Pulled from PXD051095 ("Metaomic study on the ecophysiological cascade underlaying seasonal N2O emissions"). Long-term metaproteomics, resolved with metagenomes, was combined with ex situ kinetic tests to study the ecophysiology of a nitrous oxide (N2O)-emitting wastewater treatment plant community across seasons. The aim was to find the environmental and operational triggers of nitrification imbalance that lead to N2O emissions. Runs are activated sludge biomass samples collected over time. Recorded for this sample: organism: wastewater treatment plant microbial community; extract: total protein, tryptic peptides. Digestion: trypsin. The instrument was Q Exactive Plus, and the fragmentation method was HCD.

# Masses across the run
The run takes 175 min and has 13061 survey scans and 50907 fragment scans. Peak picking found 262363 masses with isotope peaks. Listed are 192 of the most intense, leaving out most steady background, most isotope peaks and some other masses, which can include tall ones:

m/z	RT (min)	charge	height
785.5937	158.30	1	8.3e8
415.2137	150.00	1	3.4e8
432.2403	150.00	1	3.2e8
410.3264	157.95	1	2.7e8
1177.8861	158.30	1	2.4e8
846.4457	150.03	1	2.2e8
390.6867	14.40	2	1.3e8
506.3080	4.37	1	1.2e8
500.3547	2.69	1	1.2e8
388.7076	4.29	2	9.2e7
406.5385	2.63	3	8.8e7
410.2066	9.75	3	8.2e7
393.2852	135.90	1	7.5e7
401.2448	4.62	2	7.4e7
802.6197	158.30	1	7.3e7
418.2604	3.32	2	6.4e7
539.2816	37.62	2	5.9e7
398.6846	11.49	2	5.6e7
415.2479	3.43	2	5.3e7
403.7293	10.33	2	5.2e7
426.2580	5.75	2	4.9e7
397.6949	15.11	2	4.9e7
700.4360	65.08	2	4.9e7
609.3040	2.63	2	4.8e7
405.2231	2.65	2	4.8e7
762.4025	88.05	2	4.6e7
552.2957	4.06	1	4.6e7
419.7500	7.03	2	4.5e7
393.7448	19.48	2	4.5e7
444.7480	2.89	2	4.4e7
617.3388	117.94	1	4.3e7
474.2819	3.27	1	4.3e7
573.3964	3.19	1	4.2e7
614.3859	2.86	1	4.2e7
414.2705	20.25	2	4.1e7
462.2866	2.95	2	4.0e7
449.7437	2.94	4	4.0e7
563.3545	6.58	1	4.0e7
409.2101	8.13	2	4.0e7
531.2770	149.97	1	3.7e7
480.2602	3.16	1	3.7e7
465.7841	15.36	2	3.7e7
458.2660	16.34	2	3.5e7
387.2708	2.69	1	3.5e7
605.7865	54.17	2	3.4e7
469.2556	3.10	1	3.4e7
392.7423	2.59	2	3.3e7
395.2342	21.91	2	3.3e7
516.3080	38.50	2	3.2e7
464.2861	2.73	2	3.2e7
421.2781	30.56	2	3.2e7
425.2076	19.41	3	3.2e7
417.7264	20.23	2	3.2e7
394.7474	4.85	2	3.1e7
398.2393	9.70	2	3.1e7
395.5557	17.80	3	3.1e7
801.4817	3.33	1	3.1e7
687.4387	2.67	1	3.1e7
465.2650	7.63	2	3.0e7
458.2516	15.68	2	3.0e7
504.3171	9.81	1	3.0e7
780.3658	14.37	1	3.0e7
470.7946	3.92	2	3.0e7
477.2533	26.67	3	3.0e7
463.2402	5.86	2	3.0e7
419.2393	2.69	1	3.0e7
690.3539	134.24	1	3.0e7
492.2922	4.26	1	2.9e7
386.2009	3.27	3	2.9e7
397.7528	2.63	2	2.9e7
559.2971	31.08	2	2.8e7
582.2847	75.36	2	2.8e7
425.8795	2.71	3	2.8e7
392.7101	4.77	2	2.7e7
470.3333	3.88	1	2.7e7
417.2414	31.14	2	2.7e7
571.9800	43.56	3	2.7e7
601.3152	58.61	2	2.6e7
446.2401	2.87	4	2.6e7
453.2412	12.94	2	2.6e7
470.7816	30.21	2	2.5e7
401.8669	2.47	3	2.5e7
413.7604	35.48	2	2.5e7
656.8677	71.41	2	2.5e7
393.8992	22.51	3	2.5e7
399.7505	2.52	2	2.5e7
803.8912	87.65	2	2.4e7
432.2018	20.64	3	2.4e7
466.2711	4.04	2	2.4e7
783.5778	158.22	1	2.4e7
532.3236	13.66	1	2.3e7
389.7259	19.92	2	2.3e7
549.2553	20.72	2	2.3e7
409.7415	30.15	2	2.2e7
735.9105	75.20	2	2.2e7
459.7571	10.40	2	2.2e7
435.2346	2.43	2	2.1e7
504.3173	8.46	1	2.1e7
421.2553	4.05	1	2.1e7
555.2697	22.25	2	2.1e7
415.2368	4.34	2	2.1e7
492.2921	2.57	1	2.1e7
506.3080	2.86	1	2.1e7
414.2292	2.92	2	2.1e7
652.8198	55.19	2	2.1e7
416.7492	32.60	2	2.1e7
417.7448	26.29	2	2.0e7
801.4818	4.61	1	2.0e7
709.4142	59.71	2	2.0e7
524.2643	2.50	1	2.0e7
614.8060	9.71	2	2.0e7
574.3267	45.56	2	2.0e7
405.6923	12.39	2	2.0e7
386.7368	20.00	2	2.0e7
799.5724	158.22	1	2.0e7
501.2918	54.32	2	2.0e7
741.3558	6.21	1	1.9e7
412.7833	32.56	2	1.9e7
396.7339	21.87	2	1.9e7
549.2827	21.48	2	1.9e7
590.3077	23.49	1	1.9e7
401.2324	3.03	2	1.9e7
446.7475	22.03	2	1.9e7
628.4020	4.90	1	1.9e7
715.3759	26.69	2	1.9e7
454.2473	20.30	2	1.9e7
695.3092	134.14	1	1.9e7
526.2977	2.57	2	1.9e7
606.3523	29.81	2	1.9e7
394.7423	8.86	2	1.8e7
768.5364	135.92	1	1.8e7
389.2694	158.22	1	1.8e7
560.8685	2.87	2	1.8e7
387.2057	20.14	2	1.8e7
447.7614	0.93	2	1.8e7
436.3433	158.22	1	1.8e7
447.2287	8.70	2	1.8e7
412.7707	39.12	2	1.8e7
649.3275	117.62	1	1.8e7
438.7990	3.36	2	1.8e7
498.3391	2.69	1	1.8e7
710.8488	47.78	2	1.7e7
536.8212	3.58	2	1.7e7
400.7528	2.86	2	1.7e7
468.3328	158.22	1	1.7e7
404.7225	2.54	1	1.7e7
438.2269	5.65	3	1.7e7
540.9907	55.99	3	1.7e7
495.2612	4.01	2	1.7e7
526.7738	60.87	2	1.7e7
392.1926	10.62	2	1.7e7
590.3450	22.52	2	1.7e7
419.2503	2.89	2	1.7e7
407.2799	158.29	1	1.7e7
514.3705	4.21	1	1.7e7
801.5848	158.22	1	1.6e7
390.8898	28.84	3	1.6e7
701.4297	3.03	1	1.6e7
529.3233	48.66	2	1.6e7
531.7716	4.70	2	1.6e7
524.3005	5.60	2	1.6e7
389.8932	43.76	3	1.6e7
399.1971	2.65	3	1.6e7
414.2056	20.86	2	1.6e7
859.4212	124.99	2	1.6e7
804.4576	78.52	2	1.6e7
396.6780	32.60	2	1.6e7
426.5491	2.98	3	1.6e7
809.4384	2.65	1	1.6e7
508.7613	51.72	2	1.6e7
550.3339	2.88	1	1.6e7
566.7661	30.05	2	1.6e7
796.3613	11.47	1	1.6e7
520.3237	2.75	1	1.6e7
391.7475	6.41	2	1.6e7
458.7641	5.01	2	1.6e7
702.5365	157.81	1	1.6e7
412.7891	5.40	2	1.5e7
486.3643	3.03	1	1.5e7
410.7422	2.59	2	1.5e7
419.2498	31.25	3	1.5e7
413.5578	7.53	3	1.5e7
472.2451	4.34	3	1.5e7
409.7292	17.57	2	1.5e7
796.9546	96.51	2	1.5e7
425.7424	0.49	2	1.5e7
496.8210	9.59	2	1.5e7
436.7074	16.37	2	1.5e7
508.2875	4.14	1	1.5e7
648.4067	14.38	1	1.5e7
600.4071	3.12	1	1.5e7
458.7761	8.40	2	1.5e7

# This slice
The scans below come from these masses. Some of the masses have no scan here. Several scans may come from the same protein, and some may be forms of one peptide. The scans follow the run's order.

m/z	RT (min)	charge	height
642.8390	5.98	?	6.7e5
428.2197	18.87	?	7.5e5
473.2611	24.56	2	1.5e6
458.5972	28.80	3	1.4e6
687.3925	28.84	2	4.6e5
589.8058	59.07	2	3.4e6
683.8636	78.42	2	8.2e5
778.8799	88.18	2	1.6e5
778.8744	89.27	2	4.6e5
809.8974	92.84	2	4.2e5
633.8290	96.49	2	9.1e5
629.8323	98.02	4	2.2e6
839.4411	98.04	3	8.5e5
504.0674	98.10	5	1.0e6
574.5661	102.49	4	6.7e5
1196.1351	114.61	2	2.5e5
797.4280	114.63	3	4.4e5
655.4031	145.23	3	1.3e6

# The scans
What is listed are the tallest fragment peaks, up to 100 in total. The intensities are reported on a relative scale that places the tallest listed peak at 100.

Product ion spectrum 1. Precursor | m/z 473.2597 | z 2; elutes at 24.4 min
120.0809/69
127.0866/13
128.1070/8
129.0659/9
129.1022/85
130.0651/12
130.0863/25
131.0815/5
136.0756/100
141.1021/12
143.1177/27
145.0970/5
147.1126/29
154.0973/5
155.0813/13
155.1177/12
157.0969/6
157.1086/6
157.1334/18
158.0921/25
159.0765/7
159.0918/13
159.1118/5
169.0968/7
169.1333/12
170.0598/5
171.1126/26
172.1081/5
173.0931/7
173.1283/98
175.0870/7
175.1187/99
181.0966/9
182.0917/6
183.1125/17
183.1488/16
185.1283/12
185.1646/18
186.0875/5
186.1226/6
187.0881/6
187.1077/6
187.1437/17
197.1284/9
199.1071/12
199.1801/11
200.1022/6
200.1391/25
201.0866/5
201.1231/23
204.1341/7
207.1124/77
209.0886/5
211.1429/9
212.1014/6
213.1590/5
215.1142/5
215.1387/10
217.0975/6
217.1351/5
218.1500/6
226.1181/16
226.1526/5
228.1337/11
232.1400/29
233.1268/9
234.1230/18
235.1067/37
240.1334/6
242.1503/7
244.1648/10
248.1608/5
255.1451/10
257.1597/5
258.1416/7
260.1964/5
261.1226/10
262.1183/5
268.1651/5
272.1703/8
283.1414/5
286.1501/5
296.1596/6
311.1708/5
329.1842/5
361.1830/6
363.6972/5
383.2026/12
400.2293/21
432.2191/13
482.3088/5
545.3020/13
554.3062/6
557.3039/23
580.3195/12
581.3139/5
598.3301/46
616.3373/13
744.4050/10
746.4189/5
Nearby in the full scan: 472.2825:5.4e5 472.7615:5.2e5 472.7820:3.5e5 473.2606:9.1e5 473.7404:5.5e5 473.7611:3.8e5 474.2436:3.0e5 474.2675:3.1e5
Putative peptide: SIQALAEGR isolated at M+1 [99%]
Peak labels: y1-H2O = 157.1086 | y1-NH3 = 158.0921 | a2 = 173.1283 | y1 = 175.1187 | b2-H2O = 183.1125 | b2 = 201.1231 | y2-NH3 = 215.1142 | y2 = 232.1400 | b3-H2O = 311.1708 | b3 = 329.1842 | y3 = 361.1830 | y7-H2O++ = 363.6972 | y4 = 432.2191 | y5 = 545.3020 | y6-H2O = 598.3301 | y6 = 616.3373 | y7 = 744.4050

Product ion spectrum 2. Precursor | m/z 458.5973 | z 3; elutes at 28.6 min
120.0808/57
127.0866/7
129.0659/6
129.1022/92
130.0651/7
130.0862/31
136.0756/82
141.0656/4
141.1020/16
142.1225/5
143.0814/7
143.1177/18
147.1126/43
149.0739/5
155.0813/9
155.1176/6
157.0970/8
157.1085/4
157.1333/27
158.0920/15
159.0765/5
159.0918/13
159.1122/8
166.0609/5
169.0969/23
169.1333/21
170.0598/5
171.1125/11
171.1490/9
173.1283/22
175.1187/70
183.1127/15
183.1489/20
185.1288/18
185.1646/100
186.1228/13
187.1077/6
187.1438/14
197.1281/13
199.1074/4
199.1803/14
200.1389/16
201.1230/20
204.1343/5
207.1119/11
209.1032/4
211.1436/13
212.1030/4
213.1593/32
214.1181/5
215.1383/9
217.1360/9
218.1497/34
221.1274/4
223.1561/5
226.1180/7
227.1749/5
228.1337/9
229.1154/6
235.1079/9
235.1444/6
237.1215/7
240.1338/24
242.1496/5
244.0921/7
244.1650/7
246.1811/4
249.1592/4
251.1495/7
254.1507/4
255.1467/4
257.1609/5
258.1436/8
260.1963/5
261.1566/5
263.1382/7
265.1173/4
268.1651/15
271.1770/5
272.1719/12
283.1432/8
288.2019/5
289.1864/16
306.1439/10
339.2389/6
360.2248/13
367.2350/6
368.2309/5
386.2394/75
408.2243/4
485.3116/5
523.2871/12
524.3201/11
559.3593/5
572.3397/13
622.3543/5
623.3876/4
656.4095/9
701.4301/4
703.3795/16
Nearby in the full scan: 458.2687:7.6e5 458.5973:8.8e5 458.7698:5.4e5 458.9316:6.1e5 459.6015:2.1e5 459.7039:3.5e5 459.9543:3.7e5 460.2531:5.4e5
Putative peptide: AGKPLGVEVYAAAK [99%]
Peak labels: b3-H2O++ = 120.0808 | b2 = 129.0659 | y1-H2O = 129.1022 | y1-NH3 = 130.0862 | imm(Y) = 136.0756 | y1 = 147.1126 | b4-NH3++ = 169.0969 | y2-H2O = 200.1389 | y2-NH3 = 201.1230 | int. AAA = 214.1181 | y2 = 218.1497 | b3-NH3 = 240.1338 | b6-NH3++ = 254.1507 | b3 = 257.1609 | int. PLG = 268.1651 | y3-H2O = 271.1770 | y3 = 289.1864 | int. YAA = 306.1439 | int. KPL = 339.2389 | y4 = 360.2248 | int. PLGV = 367.2350 | y5 = 523.2871 | b6 = 524.3201 | y6 = 622.3543 | b7 = 623.3876

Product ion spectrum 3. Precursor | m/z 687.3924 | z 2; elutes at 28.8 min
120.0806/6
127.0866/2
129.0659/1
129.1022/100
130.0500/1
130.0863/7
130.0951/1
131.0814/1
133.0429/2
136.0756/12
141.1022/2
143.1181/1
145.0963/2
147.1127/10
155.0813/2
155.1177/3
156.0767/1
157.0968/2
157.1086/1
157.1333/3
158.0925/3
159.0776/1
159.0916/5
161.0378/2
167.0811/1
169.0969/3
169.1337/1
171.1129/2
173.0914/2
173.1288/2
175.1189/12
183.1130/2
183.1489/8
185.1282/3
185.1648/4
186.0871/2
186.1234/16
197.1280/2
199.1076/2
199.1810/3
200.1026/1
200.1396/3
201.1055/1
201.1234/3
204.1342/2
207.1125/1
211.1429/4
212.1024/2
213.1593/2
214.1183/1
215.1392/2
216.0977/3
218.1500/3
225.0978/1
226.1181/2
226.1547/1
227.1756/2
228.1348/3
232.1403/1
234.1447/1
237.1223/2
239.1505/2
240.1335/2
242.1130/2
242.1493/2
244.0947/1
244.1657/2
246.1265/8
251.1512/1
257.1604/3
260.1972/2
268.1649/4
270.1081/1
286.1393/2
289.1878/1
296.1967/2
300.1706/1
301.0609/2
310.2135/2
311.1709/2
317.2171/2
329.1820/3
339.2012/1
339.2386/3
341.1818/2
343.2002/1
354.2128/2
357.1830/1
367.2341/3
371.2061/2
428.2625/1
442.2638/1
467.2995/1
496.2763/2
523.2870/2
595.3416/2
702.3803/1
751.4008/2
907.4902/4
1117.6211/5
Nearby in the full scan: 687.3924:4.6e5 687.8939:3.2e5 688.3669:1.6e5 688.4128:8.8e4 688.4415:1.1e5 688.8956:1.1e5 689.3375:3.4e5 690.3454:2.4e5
Same neutral mass as scan 2, at another charge and at about the same time. Recurring here: that scan's b2, b3, y1, y2, y3 and y5.
Putative peptide: AGKPLGVEVYAAAK [99%]
Peak labels: b2 = 129.0659 | y1-H2O = 129.1022 | y1-NH3 = 130.0863 | imm(Y) = 136.0756 | y1 = 147.1127 | y2-H2O = 200.1396 | y2-NH3 = 201.1234 | y2 = 218.1500 | b3-H2O = 239.1505 | b3-NH3 = 240.1335 | b3 = 257.1604 | y3 = 289.1878 | y4-NH3 = 343.2002 | b4 = 354.2128 | b5 = 467.2995 | y5 = 523.2870 | y7 = 751.4008 | y9 = 907.4902 | y11 = 1117.6211

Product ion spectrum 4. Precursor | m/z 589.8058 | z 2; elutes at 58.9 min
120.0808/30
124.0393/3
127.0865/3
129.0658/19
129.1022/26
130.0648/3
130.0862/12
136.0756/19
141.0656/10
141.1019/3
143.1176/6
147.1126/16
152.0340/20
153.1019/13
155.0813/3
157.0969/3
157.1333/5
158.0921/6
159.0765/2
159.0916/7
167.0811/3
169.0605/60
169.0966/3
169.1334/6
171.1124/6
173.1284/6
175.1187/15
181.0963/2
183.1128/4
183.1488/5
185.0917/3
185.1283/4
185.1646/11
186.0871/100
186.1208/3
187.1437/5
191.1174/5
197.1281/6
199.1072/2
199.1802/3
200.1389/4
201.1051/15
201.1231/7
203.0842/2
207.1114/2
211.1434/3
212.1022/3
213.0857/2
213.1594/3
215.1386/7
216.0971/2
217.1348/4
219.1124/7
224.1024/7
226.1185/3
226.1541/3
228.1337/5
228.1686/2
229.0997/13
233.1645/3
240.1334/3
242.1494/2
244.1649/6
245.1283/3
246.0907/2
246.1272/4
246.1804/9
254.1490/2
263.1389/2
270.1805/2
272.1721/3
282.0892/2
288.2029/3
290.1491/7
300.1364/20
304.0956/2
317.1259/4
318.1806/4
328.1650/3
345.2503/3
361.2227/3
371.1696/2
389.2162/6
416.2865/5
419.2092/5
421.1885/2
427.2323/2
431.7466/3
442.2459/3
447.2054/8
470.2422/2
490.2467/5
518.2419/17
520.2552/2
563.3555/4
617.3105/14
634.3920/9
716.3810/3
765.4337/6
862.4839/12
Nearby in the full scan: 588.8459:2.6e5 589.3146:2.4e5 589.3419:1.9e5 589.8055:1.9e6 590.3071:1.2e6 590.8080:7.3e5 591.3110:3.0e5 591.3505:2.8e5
Putative peptide: GQMPMAFAVVK [99%]
Peak labels: imm(F) = 120.0808 | y1-H2O = 129.1022 | y1-NH3 = 130.0862 | y1 = 147.1126 | a2 = 158.0921 | b2-NH3 = 169.0605 | b2 = 186.0871 | y2-H2O = 228.1686 | y2 = 246.1804 | int. AVV = 270.1805 | int. AFA = 290.1491 | int. PMA = 300.1364 | b3 = 317.1259 | int. FAV = 318.1806 | y3 = 345.2503 | int. AFAV = 389.2162 | y4 = 416.2865 | int. MAFA = 421.1885 | y8++ = 431.7466 | int. PMAF = 447.2054 | int. PMAFA = 518.2419 | y5 = 563.3555 | int. PMAFAV = 617.3105 | y6 = 634.3920 | y7 = 765.4337 | y8 = 862.4839

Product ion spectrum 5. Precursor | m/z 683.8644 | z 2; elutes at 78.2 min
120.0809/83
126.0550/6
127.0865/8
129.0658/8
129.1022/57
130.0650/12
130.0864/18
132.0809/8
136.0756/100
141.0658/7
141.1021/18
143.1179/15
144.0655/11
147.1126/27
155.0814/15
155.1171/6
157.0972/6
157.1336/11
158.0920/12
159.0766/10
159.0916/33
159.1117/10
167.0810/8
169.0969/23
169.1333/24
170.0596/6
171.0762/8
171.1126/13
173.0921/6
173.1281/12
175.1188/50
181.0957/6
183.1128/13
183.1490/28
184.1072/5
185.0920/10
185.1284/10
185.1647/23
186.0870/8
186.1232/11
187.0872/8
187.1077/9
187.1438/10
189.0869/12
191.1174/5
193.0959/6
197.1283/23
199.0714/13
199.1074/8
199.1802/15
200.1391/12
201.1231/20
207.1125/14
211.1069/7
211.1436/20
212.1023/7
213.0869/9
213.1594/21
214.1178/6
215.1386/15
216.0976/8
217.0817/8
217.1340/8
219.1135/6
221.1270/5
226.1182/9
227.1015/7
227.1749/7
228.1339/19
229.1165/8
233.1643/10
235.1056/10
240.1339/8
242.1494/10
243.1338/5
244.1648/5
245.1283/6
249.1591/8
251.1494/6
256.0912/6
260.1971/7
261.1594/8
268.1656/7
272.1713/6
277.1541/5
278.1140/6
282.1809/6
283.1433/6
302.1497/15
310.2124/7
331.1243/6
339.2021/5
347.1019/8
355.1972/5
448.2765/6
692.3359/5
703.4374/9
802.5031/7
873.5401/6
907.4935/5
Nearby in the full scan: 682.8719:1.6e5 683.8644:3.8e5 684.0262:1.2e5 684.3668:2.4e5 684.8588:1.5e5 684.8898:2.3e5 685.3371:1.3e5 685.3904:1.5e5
Putative peptide: DTGGYAVALASTLK [99%]
Peak labels: y1-H2O = 129.1022 | y1-NH3 = 130.0864 | imm(Y) = 136.0756 | y1 = 147.1126 | a2 = 189.0869 | b2-H2O = 199.0714 | b2 = 217.0817 | b3-H2O = 256.0912 | y2 = 260.1971 | b4 = 331.1243 | y4 = 448.2765 | y7 = 703.4374 | y8 = 802.5031 | y9 = 873.5401

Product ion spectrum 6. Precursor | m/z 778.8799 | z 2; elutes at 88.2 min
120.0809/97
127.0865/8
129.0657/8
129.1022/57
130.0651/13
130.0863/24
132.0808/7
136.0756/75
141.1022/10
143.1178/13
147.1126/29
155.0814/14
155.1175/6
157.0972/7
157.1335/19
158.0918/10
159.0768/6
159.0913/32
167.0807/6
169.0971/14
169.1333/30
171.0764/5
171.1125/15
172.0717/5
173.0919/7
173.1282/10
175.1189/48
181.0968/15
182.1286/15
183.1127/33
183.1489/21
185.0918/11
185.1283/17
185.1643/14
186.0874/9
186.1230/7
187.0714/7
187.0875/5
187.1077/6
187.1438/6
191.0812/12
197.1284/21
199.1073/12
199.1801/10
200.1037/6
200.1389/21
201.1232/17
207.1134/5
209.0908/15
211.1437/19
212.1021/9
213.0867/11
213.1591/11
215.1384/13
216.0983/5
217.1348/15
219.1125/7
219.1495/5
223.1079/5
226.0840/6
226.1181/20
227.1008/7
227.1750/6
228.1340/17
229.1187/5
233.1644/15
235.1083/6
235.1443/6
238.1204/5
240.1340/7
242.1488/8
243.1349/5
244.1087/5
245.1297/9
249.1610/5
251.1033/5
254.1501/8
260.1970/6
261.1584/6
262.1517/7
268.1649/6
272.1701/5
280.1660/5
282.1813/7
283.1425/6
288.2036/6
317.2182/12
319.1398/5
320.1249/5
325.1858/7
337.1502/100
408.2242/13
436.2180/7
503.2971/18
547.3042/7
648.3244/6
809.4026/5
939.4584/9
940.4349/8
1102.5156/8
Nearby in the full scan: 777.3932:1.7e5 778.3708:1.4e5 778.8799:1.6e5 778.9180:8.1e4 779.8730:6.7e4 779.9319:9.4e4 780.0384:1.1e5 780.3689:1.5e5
Putative peptide: EPQVYSSFDWGIK isolated at M+1 [99%]
Peak labels: imm(F) = 120.0809 | y1-H2O = 129.1022 | y1-NH3 = 130.0863 | imm(Y) = 136.0756 | y1 = 147.1126 | imm(W) = 159.0913 | a2 = 199.1073 | b2-H2O = 209.0908 | b2 = 227.1008 | y2 = 260.1970 | y3 = 317.2182 | int. PQV = 325.1858 | b3-H2O = 337.1502 | b4-H2O = 436.2180 | y4 = 503.2971 | y8 = 939.4584 | y9 = 1102.5156

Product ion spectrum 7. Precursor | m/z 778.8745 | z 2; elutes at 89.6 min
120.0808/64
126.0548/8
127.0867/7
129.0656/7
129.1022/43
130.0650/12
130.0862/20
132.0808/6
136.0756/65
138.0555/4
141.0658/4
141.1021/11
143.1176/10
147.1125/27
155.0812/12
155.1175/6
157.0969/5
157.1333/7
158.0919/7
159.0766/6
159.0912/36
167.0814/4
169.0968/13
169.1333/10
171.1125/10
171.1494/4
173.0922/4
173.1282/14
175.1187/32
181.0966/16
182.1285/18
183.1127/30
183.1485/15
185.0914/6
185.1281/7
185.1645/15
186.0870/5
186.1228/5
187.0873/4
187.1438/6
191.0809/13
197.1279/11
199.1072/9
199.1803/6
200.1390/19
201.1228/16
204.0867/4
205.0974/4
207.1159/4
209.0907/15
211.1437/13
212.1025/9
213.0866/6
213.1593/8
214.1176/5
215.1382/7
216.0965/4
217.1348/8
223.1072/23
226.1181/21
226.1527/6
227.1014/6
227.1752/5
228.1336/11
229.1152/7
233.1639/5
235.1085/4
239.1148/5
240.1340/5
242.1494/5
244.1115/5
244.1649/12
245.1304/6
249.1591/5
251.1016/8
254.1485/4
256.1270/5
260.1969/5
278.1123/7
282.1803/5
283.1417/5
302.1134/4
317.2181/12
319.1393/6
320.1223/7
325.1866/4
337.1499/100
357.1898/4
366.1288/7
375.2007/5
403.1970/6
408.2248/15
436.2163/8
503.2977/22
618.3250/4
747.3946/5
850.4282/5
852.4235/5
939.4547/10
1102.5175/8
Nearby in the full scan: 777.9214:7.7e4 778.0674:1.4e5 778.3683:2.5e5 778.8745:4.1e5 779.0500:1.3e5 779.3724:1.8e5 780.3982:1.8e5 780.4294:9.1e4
Putative peptide: EPQVYSSFDWGIK isolated at M+1 [99%]
Peak labels: imm(F) = 120.0808 | y1-H2O = 129.1022 | y1-NH3 = 130.0862 | imm(Y) = 136.0756 | y1 = 147.1125 | imm(W) = 159.0912 | a2 = 199.1072 | b2-H2O = 209.0907 | b2 = 227.1014 | y2 = 260.1969 | y3 = 317.2181 | int. PQV = 325.1866 | b3-H2O = 337.1499 | int. WGI = 357.1898 | b4-H2O = 436.2163 | y4 = 503.2977 | y5 = 618.3250 | y7 = 852.4235 | y8 = 939.4547 | y9 = 1102.5175

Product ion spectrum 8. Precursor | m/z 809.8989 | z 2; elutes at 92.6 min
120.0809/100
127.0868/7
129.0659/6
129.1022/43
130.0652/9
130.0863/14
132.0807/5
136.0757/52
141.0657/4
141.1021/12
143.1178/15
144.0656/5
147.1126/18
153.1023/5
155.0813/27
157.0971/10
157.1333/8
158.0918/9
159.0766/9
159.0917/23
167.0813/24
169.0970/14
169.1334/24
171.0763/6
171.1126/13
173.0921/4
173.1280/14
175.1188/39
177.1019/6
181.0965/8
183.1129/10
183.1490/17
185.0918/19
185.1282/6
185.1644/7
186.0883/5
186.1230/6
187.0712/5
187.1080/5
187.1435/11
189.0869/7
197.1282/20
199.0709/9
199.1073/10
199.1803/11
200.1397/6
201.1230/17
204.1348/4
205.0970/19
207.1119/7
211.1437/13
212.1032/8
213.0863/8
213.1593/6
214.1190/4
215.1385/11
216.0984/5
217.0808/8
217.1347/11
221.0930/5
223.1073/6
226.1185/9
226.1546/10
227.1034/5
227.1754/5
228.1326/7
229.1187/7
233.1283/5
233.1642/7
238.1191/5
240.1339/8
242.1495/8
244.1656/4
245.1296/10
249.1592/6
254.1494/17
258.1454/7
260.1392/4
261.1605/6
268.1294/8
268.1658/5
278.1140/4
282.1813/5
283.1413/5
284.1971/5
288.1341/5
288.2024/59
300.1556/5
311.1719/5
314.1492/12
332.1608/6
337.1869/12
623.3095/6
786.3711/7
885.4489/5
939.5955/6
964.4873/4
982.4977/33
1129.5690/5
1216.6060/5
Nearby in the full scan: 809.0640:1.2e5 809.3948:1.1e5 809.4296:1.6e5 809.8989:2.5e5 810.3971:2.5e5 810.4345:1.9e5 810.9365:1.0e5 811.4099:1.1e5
Putative peptide: FGTPSFPVYGYN[Deamidated]LR [99%]
Peak labels: imm(F) = 120.0809 | imm(Y) = 136.0757 | y1-NH3 = 158.0918 | y1 = 175.1188 | a2 = 177.1019 | b2 = 205.0970 | b3-H2O = 288.1341 | y2 = 288.2024 | int. PSF-H2O = 314.1492 | int. PSF = 332.1608 | y5 = 623.3095 | y6 = 786.3711 | y7 = 885.4489 | y8 = 982.4977 | y9 = 1129.5690 | y10 = 1216.6060

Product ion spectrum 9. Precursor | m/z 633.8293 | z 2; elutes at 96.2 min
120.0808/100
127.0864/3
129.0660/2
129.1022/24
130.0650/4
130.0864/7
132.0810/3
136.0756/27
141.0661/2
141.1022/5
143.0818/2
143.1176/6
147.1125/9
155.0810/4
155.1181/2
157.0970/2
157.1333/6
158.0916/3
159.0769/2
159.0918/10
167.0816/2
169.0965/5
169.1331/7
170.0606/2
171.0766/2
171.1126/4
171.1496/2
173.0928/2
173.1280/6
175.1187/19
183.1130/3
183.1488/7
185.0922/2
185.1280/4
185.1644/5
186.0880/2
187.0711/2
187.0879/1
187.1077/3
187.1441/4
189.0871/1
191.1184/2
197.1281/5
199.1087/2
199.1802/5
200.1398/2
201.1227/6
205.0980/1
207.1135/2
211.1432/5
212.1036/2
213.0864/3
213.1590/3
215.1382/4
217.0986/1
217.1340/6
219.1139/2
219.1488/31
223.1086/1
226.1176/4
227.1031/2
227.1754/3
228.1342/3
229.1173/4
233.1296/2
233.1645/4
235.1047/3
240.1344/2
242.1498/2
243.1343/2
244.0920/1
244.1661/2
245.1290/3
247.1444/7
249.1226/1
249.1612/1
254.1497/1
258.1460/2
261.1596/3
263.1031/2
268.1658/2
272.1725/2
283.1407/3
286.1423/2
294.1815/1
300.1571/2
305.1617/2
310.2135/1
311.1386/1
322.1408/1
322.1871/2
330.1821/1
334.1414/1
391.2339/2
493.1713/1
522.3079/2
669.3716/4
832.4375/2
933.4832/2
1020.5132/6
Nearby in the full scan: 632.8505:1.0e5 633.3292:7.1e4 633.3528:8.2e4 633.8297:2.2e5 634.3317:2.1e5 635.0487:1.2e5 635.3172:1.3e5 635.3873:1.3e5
Putative peptide: FVSTYFSLFR [95%]
Peak labels: imm(F) = 120.0808 | imm(Y) = 136.0756 | y1-NH3 = 158.0916 | int. VS-H2O = 169.0965 | int. ST-H2O = 171.0766 | int. SL-CO = 173.1280 | y1 = 175.1187 | int. SL-H2O = 183.1130 | int. VS = 187.1077 | int. ST = 189.0871 | int. SL = 201.1227 | a2 = 219.1488 | int. LF-CO = 233.1645 | b2 = 247.1444 | int. LF = 261.1596 | y2-NH3 = 305.1617 | int. YF = 311.1386 | y2 = 322.1871 | y4 = 522.3079 | y5 = 669.3716 | y6 = 832.4375 | y7 = 933.4832 | y8 = 1020.5132

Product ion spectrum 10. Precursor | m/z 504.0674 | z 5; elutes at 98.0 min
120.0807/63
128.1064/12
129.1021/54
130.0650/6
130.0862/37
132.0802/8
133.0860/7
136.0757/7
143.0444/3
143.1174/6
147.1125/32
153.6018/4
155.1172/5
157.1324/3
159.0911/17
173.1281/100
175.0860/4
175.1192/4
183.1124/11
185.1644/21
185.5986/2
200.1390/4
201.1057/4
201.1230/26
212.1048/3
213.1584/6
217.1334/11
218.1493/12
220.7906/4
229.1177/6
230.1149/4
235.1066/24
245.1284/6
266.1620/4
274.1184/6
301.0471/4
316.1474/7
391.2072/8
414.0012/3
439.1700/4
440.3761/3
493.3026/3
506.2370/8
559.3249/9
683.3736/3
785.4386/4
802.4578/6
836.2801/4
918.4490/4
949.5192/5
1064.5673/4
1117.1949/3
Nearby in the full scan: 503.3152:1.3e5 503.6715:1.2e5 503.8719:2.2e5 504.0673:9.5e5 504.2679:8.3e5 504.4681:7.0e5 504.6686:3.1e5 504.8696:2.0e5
Putative peptide: SIDWHKPFTQVLDFSRPPFAK [90%]
Peak labels: imm(F) = 120.0807 | y1-H2O = 129.1021 | y1-NH3 = 130.0862 | y1 = 147.1125 | imm(W) = 159.0911 | a2 = 173.1281 | y3++ = 183.1124 | int. VL-CO = 185.1644 | y2-H2O = 200.1390 | b2 = 201.1230 | int. TQ-H2O = 212.1048 | int. VL = 213.1584 | int. PF-CO = 217.1334 | y2 = 218.1493 | int. ID = 229.1177 | int. TQ = 230.1149 | int. FS = 235.1066 | int. PF = 245.1284 | int. HK = 266.1620 | b3 = 316.1474 | int. FSR = 391.2072 | int. DWH = 439.1700 | int. DFSR = 506.2370 | y5 = 559.3249 | y7-NH3 = 785.4386 | y7 = 802.4578 | y8 = 949.5192 | y9 = 1064.5673

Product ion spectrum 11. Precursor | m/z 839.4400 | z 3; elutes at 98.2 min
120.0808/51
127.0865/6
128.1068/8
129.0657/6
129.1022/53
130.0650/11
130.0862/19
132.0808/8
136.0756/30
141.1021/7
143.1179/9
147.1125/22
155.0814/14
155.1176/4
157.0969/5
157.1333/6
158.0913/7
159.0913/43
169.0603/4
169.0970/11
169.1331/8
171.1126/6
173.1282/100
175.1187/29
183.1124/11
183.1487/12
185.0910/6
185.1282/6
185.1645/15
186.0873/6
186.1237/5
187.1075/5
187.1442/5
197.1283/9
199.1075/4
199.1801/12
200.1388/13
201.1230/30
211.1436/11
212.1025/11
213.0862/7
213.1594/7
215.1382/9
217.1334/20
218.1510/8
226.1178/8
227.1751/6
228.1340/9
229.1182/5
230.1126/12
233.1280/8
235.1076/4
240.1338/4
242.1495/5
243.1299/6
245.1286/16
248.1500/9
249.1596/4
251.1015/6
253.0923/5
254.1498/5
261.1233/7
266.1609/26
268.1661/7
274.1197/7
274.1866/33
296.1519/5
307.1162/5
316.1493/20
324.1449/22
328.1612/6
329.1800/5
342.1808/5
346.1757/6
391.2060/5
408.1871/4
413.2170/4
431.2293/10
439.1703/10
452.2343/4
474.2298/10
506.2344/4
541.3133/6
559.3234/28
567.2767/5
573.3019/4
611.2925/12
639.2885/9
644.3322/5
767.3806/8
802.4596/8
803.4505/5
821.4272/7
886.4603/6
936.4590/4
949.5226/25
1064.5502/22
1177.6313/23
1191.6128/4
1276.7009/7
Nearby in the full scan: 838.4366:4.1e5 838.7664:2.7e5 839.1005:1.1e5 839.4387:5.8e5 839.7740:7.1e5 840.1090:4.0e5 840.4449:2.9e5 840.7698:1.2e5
The same neutral mass as scan 10, at another charge and at about the same time. Recurring here: scan 10's b3, y1, y2, y3++, y5, y7, y8 and y9.
Putative peptide: SIDWHKPFTQVLDFSRPPFAK [99%]
Peak labels: imm(F) = 120.0808 | y1-H2O = 129.1022 | y1-NH3 = 130.0862 | y1 = 147.1125 | imm(W) = 159.0913 | a2 = 173.1282 | y3++ = 183.1124 | y2-H2O = 200.1388 | b2 = 201.1230 | y2 = 218.1510 | b3 = 316.1493 | int. TQV = 329.1800 | int. PPF = 342.1808 | int. PFT = 346.1757 | int. FSR = 391.2060 | int. PPFA = 413.2170 | int. DWH = 439.1703 | int. DFSR = 506.2344 | y5 = 559.3234 | int. PFTQV = 573.3019 | a5 = 611.2925 | b5 = 639.2885 | b6 = 767.3806 | y7 = 802.4596 | y8 = 949.5226 | y9 = 1064.5502 | y10 = 1177.6313 | y11 = 1276.7009

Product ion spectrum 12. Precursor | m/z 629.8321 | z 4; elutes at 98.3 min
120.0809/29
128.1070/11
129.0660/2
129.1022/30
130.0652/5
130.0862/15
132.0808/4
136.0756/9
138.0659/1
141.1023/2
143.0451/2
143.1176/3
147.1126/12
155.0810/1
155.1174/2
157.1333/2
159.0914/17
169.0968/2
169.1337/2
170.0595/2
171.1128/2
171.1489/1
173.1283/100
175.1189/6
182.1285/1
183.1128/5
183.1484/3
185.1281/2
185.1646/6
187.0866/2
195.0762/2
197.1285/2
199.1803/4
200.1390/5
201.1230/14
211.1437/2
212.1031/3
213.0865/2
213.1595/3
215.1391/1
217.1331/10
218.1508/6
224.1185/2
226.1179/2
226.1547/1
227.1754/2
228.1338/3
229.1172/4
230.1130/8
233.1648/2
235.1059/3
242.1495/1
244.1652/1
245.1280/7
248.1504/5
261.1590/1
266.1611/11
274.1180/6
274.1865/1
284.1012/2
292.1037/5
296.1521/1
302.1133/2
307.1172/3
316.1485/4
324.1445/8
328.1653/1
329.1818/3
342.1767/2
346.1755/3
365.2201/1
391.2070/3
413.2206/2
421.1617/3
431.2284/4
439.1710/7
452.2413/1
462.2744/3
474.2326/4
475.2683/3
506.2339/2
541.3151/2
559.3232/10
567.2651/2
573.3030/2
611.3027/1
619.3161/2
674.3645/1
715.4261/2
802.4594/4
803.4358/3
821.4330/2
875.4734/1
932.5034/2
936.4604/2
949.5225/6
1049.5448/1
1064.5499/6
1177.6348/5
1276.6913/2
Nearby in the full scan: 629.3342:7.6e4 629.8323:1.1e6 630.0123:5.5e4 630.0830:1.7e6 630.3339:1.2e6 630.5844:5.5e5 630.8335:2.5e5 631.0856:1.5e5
Same neutral mass as scan 11, in a different charge state and at about the same time. The peaks in common include scan 11's y2, y3++, y5, y7, y8, y9, y10 and y11.
Putative peptide: SIDWHKPFTQVLDFSRPPFAK [99%]
Peak labels: imm(F) = 120.0809 | y1-H2O = 129.1022 | y1-NH3 = 130.0862 | y1 = 147.1126 | imm(W) = 159.0914 | a2 = 173.1283 | y3++ = 183.1128 | int. VL-CO = 185.1646 | y2-H2O = 200.1390 | b2 = 201.1230 | int. TQ-H2O = 212.1031 | int. VL = 213.1595 | int. PF-CO = 217.1331 | y2 = 218.1508 | int. KP = 226.1547 | int. QV = 228.1338 | int. ID = 229.1172 | int. TQ = 230.1130 | int. FS = 235.1059 | int. PF = 245.1280 | int. HK = 266.1611 | int. DW-CO = 274.1180 | int. WH-CO = 296.1521 | int. DW = 302.1133 | b3 = 316.1485 | int. WH = 324.1445 | int. PFT-H2O = 328.1653 | int. TQV = 329.1818 | int. PFT = 346.1755 | y3 = 365.2201 | int. FSR = 391.2070 | int. PPFA = 413.2206 | int. DWH = 439.1710 | int. WHK = 452.2413 | y4 = 462.2744 | int. PFTQ = 474.2326 | y8++ = 475.2683 | int. DFSR = 506.2339 | y5 = 559.3232 | int. DWHK = 567.2651 | int. PFTQV = 573.3030 | y6 = 715.4261 | y7 = 802.4594 | y15++ = 875.4734 | y8-NH3 = 932.5034 | y8 = 949.5225 | y9 = 1064.5499 | y10 = 1177.6348 | y11 = 1276.6913

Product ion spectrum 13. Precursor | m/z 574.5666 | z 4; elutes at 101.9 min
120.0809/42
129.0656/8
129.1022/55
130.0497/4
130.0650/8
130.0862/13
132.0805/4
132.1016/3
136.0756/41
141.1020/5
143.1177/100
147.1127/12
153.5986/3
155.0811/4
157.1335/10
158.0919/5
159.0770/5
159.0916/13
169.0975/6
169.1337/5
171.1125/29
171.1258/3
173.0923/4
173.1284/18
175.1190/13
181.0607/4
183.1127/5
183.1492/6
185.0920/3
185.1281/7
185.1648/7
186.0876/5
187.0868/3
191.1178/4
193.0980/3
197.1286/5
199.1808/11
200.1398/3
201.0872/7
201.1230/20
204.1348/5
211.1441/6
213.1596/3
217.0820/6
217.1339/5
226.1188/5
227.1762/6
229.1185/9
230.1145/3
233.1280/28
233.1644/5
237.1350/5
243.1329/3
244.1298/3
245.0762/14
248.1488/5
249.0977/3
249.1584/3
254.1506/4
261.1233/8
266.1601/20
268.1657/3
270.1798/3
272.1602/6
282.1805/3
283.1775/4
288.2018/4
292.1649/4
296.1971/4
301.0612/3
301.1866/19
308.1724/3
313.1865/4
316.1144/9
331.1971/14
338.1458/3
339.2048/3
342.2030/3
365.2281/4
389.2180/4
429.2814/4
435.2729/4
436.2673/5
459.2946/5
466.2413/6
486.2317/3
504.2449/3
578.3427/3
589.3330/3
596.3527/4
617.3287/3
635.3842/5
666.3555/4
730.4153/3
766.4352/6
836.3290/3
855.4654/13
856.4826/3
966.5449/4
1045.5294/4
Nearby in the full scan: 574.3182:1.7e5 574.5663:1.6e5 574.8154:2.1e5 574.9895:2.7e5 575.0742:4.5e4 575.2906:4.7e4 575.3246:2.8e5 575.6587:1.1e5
Putative peptide: AVPYKDLLDEAISLAEHKPGK isolated at M+1 [75%] / something else [25%]
Peak labels: y1-H2O = 129.1022 | y1-NH3 = 130.0862 | imm(Y) = 136.0756 | a2 = 143.1177 | y1 = 147.1127 | b2 = 171.1125 | y2 = 204.1348 | int. AIS-H2O = 254.1506 | b3 = 268.1657 | int. AIS = 272.1602 | y3-H2O = 283.1775 | y3 = 301.1866 | int. DEA = 316.1144 | int. AEH = 338.1458 | int. DLL = 342.2030 | int. PYK = 389.2180 | y4 = 429.2814 | int. AEHK = 466.2413 | int. PYKD = 504.2449 | int. PYKDL = 617.3287 | int. PYKDLL = 730.4153 | y9 = 966.5449

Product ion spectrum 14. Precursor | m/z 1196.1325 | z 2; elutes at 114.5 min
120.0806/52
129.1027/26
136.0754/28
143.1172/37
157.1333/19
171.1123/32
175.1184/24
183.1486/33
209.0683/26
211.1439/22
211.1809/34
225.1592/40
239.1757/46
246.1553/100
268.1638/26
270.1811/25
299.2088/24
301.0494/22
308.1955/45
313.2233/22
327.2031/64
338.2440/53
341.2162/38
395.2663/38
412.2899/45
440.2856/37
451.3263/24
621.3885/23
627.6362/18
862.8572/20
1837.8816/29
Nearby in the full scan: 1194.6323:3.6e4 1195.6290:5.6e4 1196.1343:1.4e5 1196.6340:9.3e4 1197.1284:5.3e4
Putative peptide: GIVGILPPLPPGC[Carbamidomethyl]LSTVWGDDAR isolated at M+1 [90%]
Peak labels: a2 = 143.1172 | b2 = 171.1123 | y1 = 175.1184 | y2 = 246.1553 | b3 = 270.1811 | a4 = 299.2088 | int. LPP = 308.1955 | b4 = 327.2031 | a5 = 412.2899 | b5 = 440.2856 | y17 = 1837.8816

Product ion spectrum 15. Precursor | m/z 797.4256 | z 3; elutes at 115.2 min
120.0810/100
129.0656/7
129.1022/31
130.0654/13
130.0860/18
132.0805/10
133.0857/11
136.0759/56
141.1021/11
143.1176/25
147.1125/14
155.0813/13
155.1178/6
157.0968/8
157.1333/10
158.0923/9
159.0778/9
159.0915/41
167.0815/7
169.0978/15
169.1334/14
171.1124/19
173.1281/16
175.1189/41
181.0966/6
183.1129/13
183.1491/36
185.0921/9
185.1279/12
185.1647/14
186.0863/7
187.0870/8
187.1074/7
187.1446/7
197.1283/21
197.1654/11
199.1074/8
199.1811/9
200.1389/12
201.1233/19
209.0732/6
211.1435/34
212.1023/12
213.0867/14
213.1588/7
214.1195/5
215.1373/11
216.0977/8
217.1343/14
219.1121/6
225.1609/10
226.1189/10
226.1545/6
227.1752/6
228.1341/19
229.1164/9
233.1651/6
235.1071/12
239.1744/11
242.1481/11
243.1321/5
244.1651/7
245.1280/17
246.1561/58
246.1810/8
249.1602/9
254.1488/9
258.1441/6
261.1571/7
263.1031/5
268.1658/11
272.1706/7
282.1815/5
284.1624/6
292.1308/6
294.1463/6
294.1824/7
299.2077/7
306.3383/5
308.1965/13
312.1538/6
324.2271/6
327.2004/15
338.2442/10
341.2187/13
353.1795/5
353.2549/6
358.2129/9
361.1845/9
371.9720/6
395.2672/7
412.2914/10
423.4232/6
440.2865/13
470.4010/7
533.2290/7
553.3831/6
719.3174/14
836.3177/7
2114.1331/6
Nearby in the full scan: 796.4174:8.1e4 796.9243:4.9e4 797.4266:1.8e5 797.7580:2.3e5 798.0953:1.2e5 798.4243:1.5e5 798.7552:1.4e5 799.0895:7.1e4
Putative peptide: GIVGILPPLPPGC[Carbamidomethyl]LSTVWGDDAR [80%] / something else [20%]
Peak labels: a2 = 143.1176 | y1-NH3 = 158.0923 | imm(W) = 159.0915 | b2 = 171.1124 | y1 = 175.1189 | y3++ = 181.0966 | y2 = 246.1561 | a4 = 299.2077 | b4 = 327.2004 | y3 = 361.1845 | a5 = 412.2914 | b5 = 440.2865 | y5 = 533.2290 | y6 = 719.3174

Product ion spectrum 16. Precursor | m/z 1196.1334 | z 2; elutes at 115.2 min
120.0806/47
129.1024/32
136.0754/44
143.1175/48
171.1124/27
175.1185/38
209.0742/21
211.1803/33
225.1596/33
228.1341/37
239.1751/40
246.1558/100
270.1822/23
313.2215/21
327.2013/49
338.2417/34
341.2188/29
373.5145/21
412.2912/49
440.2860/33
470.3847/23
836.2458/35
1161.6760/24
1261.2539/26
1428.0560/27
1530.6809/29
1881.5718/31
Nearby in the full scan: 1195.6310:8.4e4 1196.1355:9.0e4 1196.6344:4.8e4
Putative peptide: GIVGILPPLPPGC[Carbamidomethyl]LSTVWGDDAR isolated at M+1 [90%]
Peak labels: a2 = 143.1175 | b2 = 171.1124 | y1 = 175.1185 | y2 = 246.1558 | b3 = 270.1822 | b4 = 327.2013 | a5 = 412.2912 | b5 = 440.2860

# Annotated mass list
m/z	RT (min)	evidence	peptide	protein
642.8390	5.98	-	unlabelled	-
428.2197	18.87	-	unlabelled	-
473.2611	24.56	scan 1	SIQALAEGR isolated at M+1	acs
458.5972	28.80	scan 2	AGKPLGVEVYAAAK	Chemotaxis protein (A0A6A7RS91)
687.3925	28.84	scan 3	AGKPLGVEVYAAAK	Chemotaxis protein (A0A6A7RS91)
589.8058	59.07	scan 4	GQMPMAFAVVK	acs
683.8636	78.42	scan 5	DTGGYAVALASTLK	acs
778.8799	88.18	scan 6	EPQVYSSFDWGIK isolated at M+1	acs
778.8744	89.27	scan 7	EPQVYSSFDWGIK isolated at M+1	acs
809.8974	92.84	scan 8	FGTPSFPVYGYN[Deamidated]LR	a variant or close relative of acs
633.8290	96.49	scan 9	FVSTYFSLFR	a variant or close relative of acs
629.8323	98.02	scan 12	SIDWHKPFTQVLDFSRPPFAK	acs
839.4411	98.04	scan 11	SIDWHKPFTQVLDFSRPPFAK	acs
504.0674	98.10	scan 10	SIDWHKPFTQVLDFSRPPFAK	acs
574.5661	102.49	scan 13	AVPYKDLLDEAISLAEHKPGK isolated at M+1 (uncertain)	acs, if the peptide is right
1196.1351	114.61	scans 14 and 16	GIVGILPPLPPGC[Carbamidomethyl]LSTVWGDDAR isolated at M+1	acs
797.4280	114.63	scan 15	GIVGILPPLPPGC[Carbamidomethyl]LSTVWGDDAR (uncertain)	acs, if the peptide is right
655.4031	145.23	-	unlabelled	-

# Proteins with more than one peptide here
- Scans 1, 4, 5, 6, 7, 8, 9, 10, 11, 12, 14 and 16: 8 peptides of Acetyl-coenzyme A synthetase (acs, A0A080M3L4, Candidatus Accumulibacter) or of its close relatives. Scans 13 and 15 may belong here too.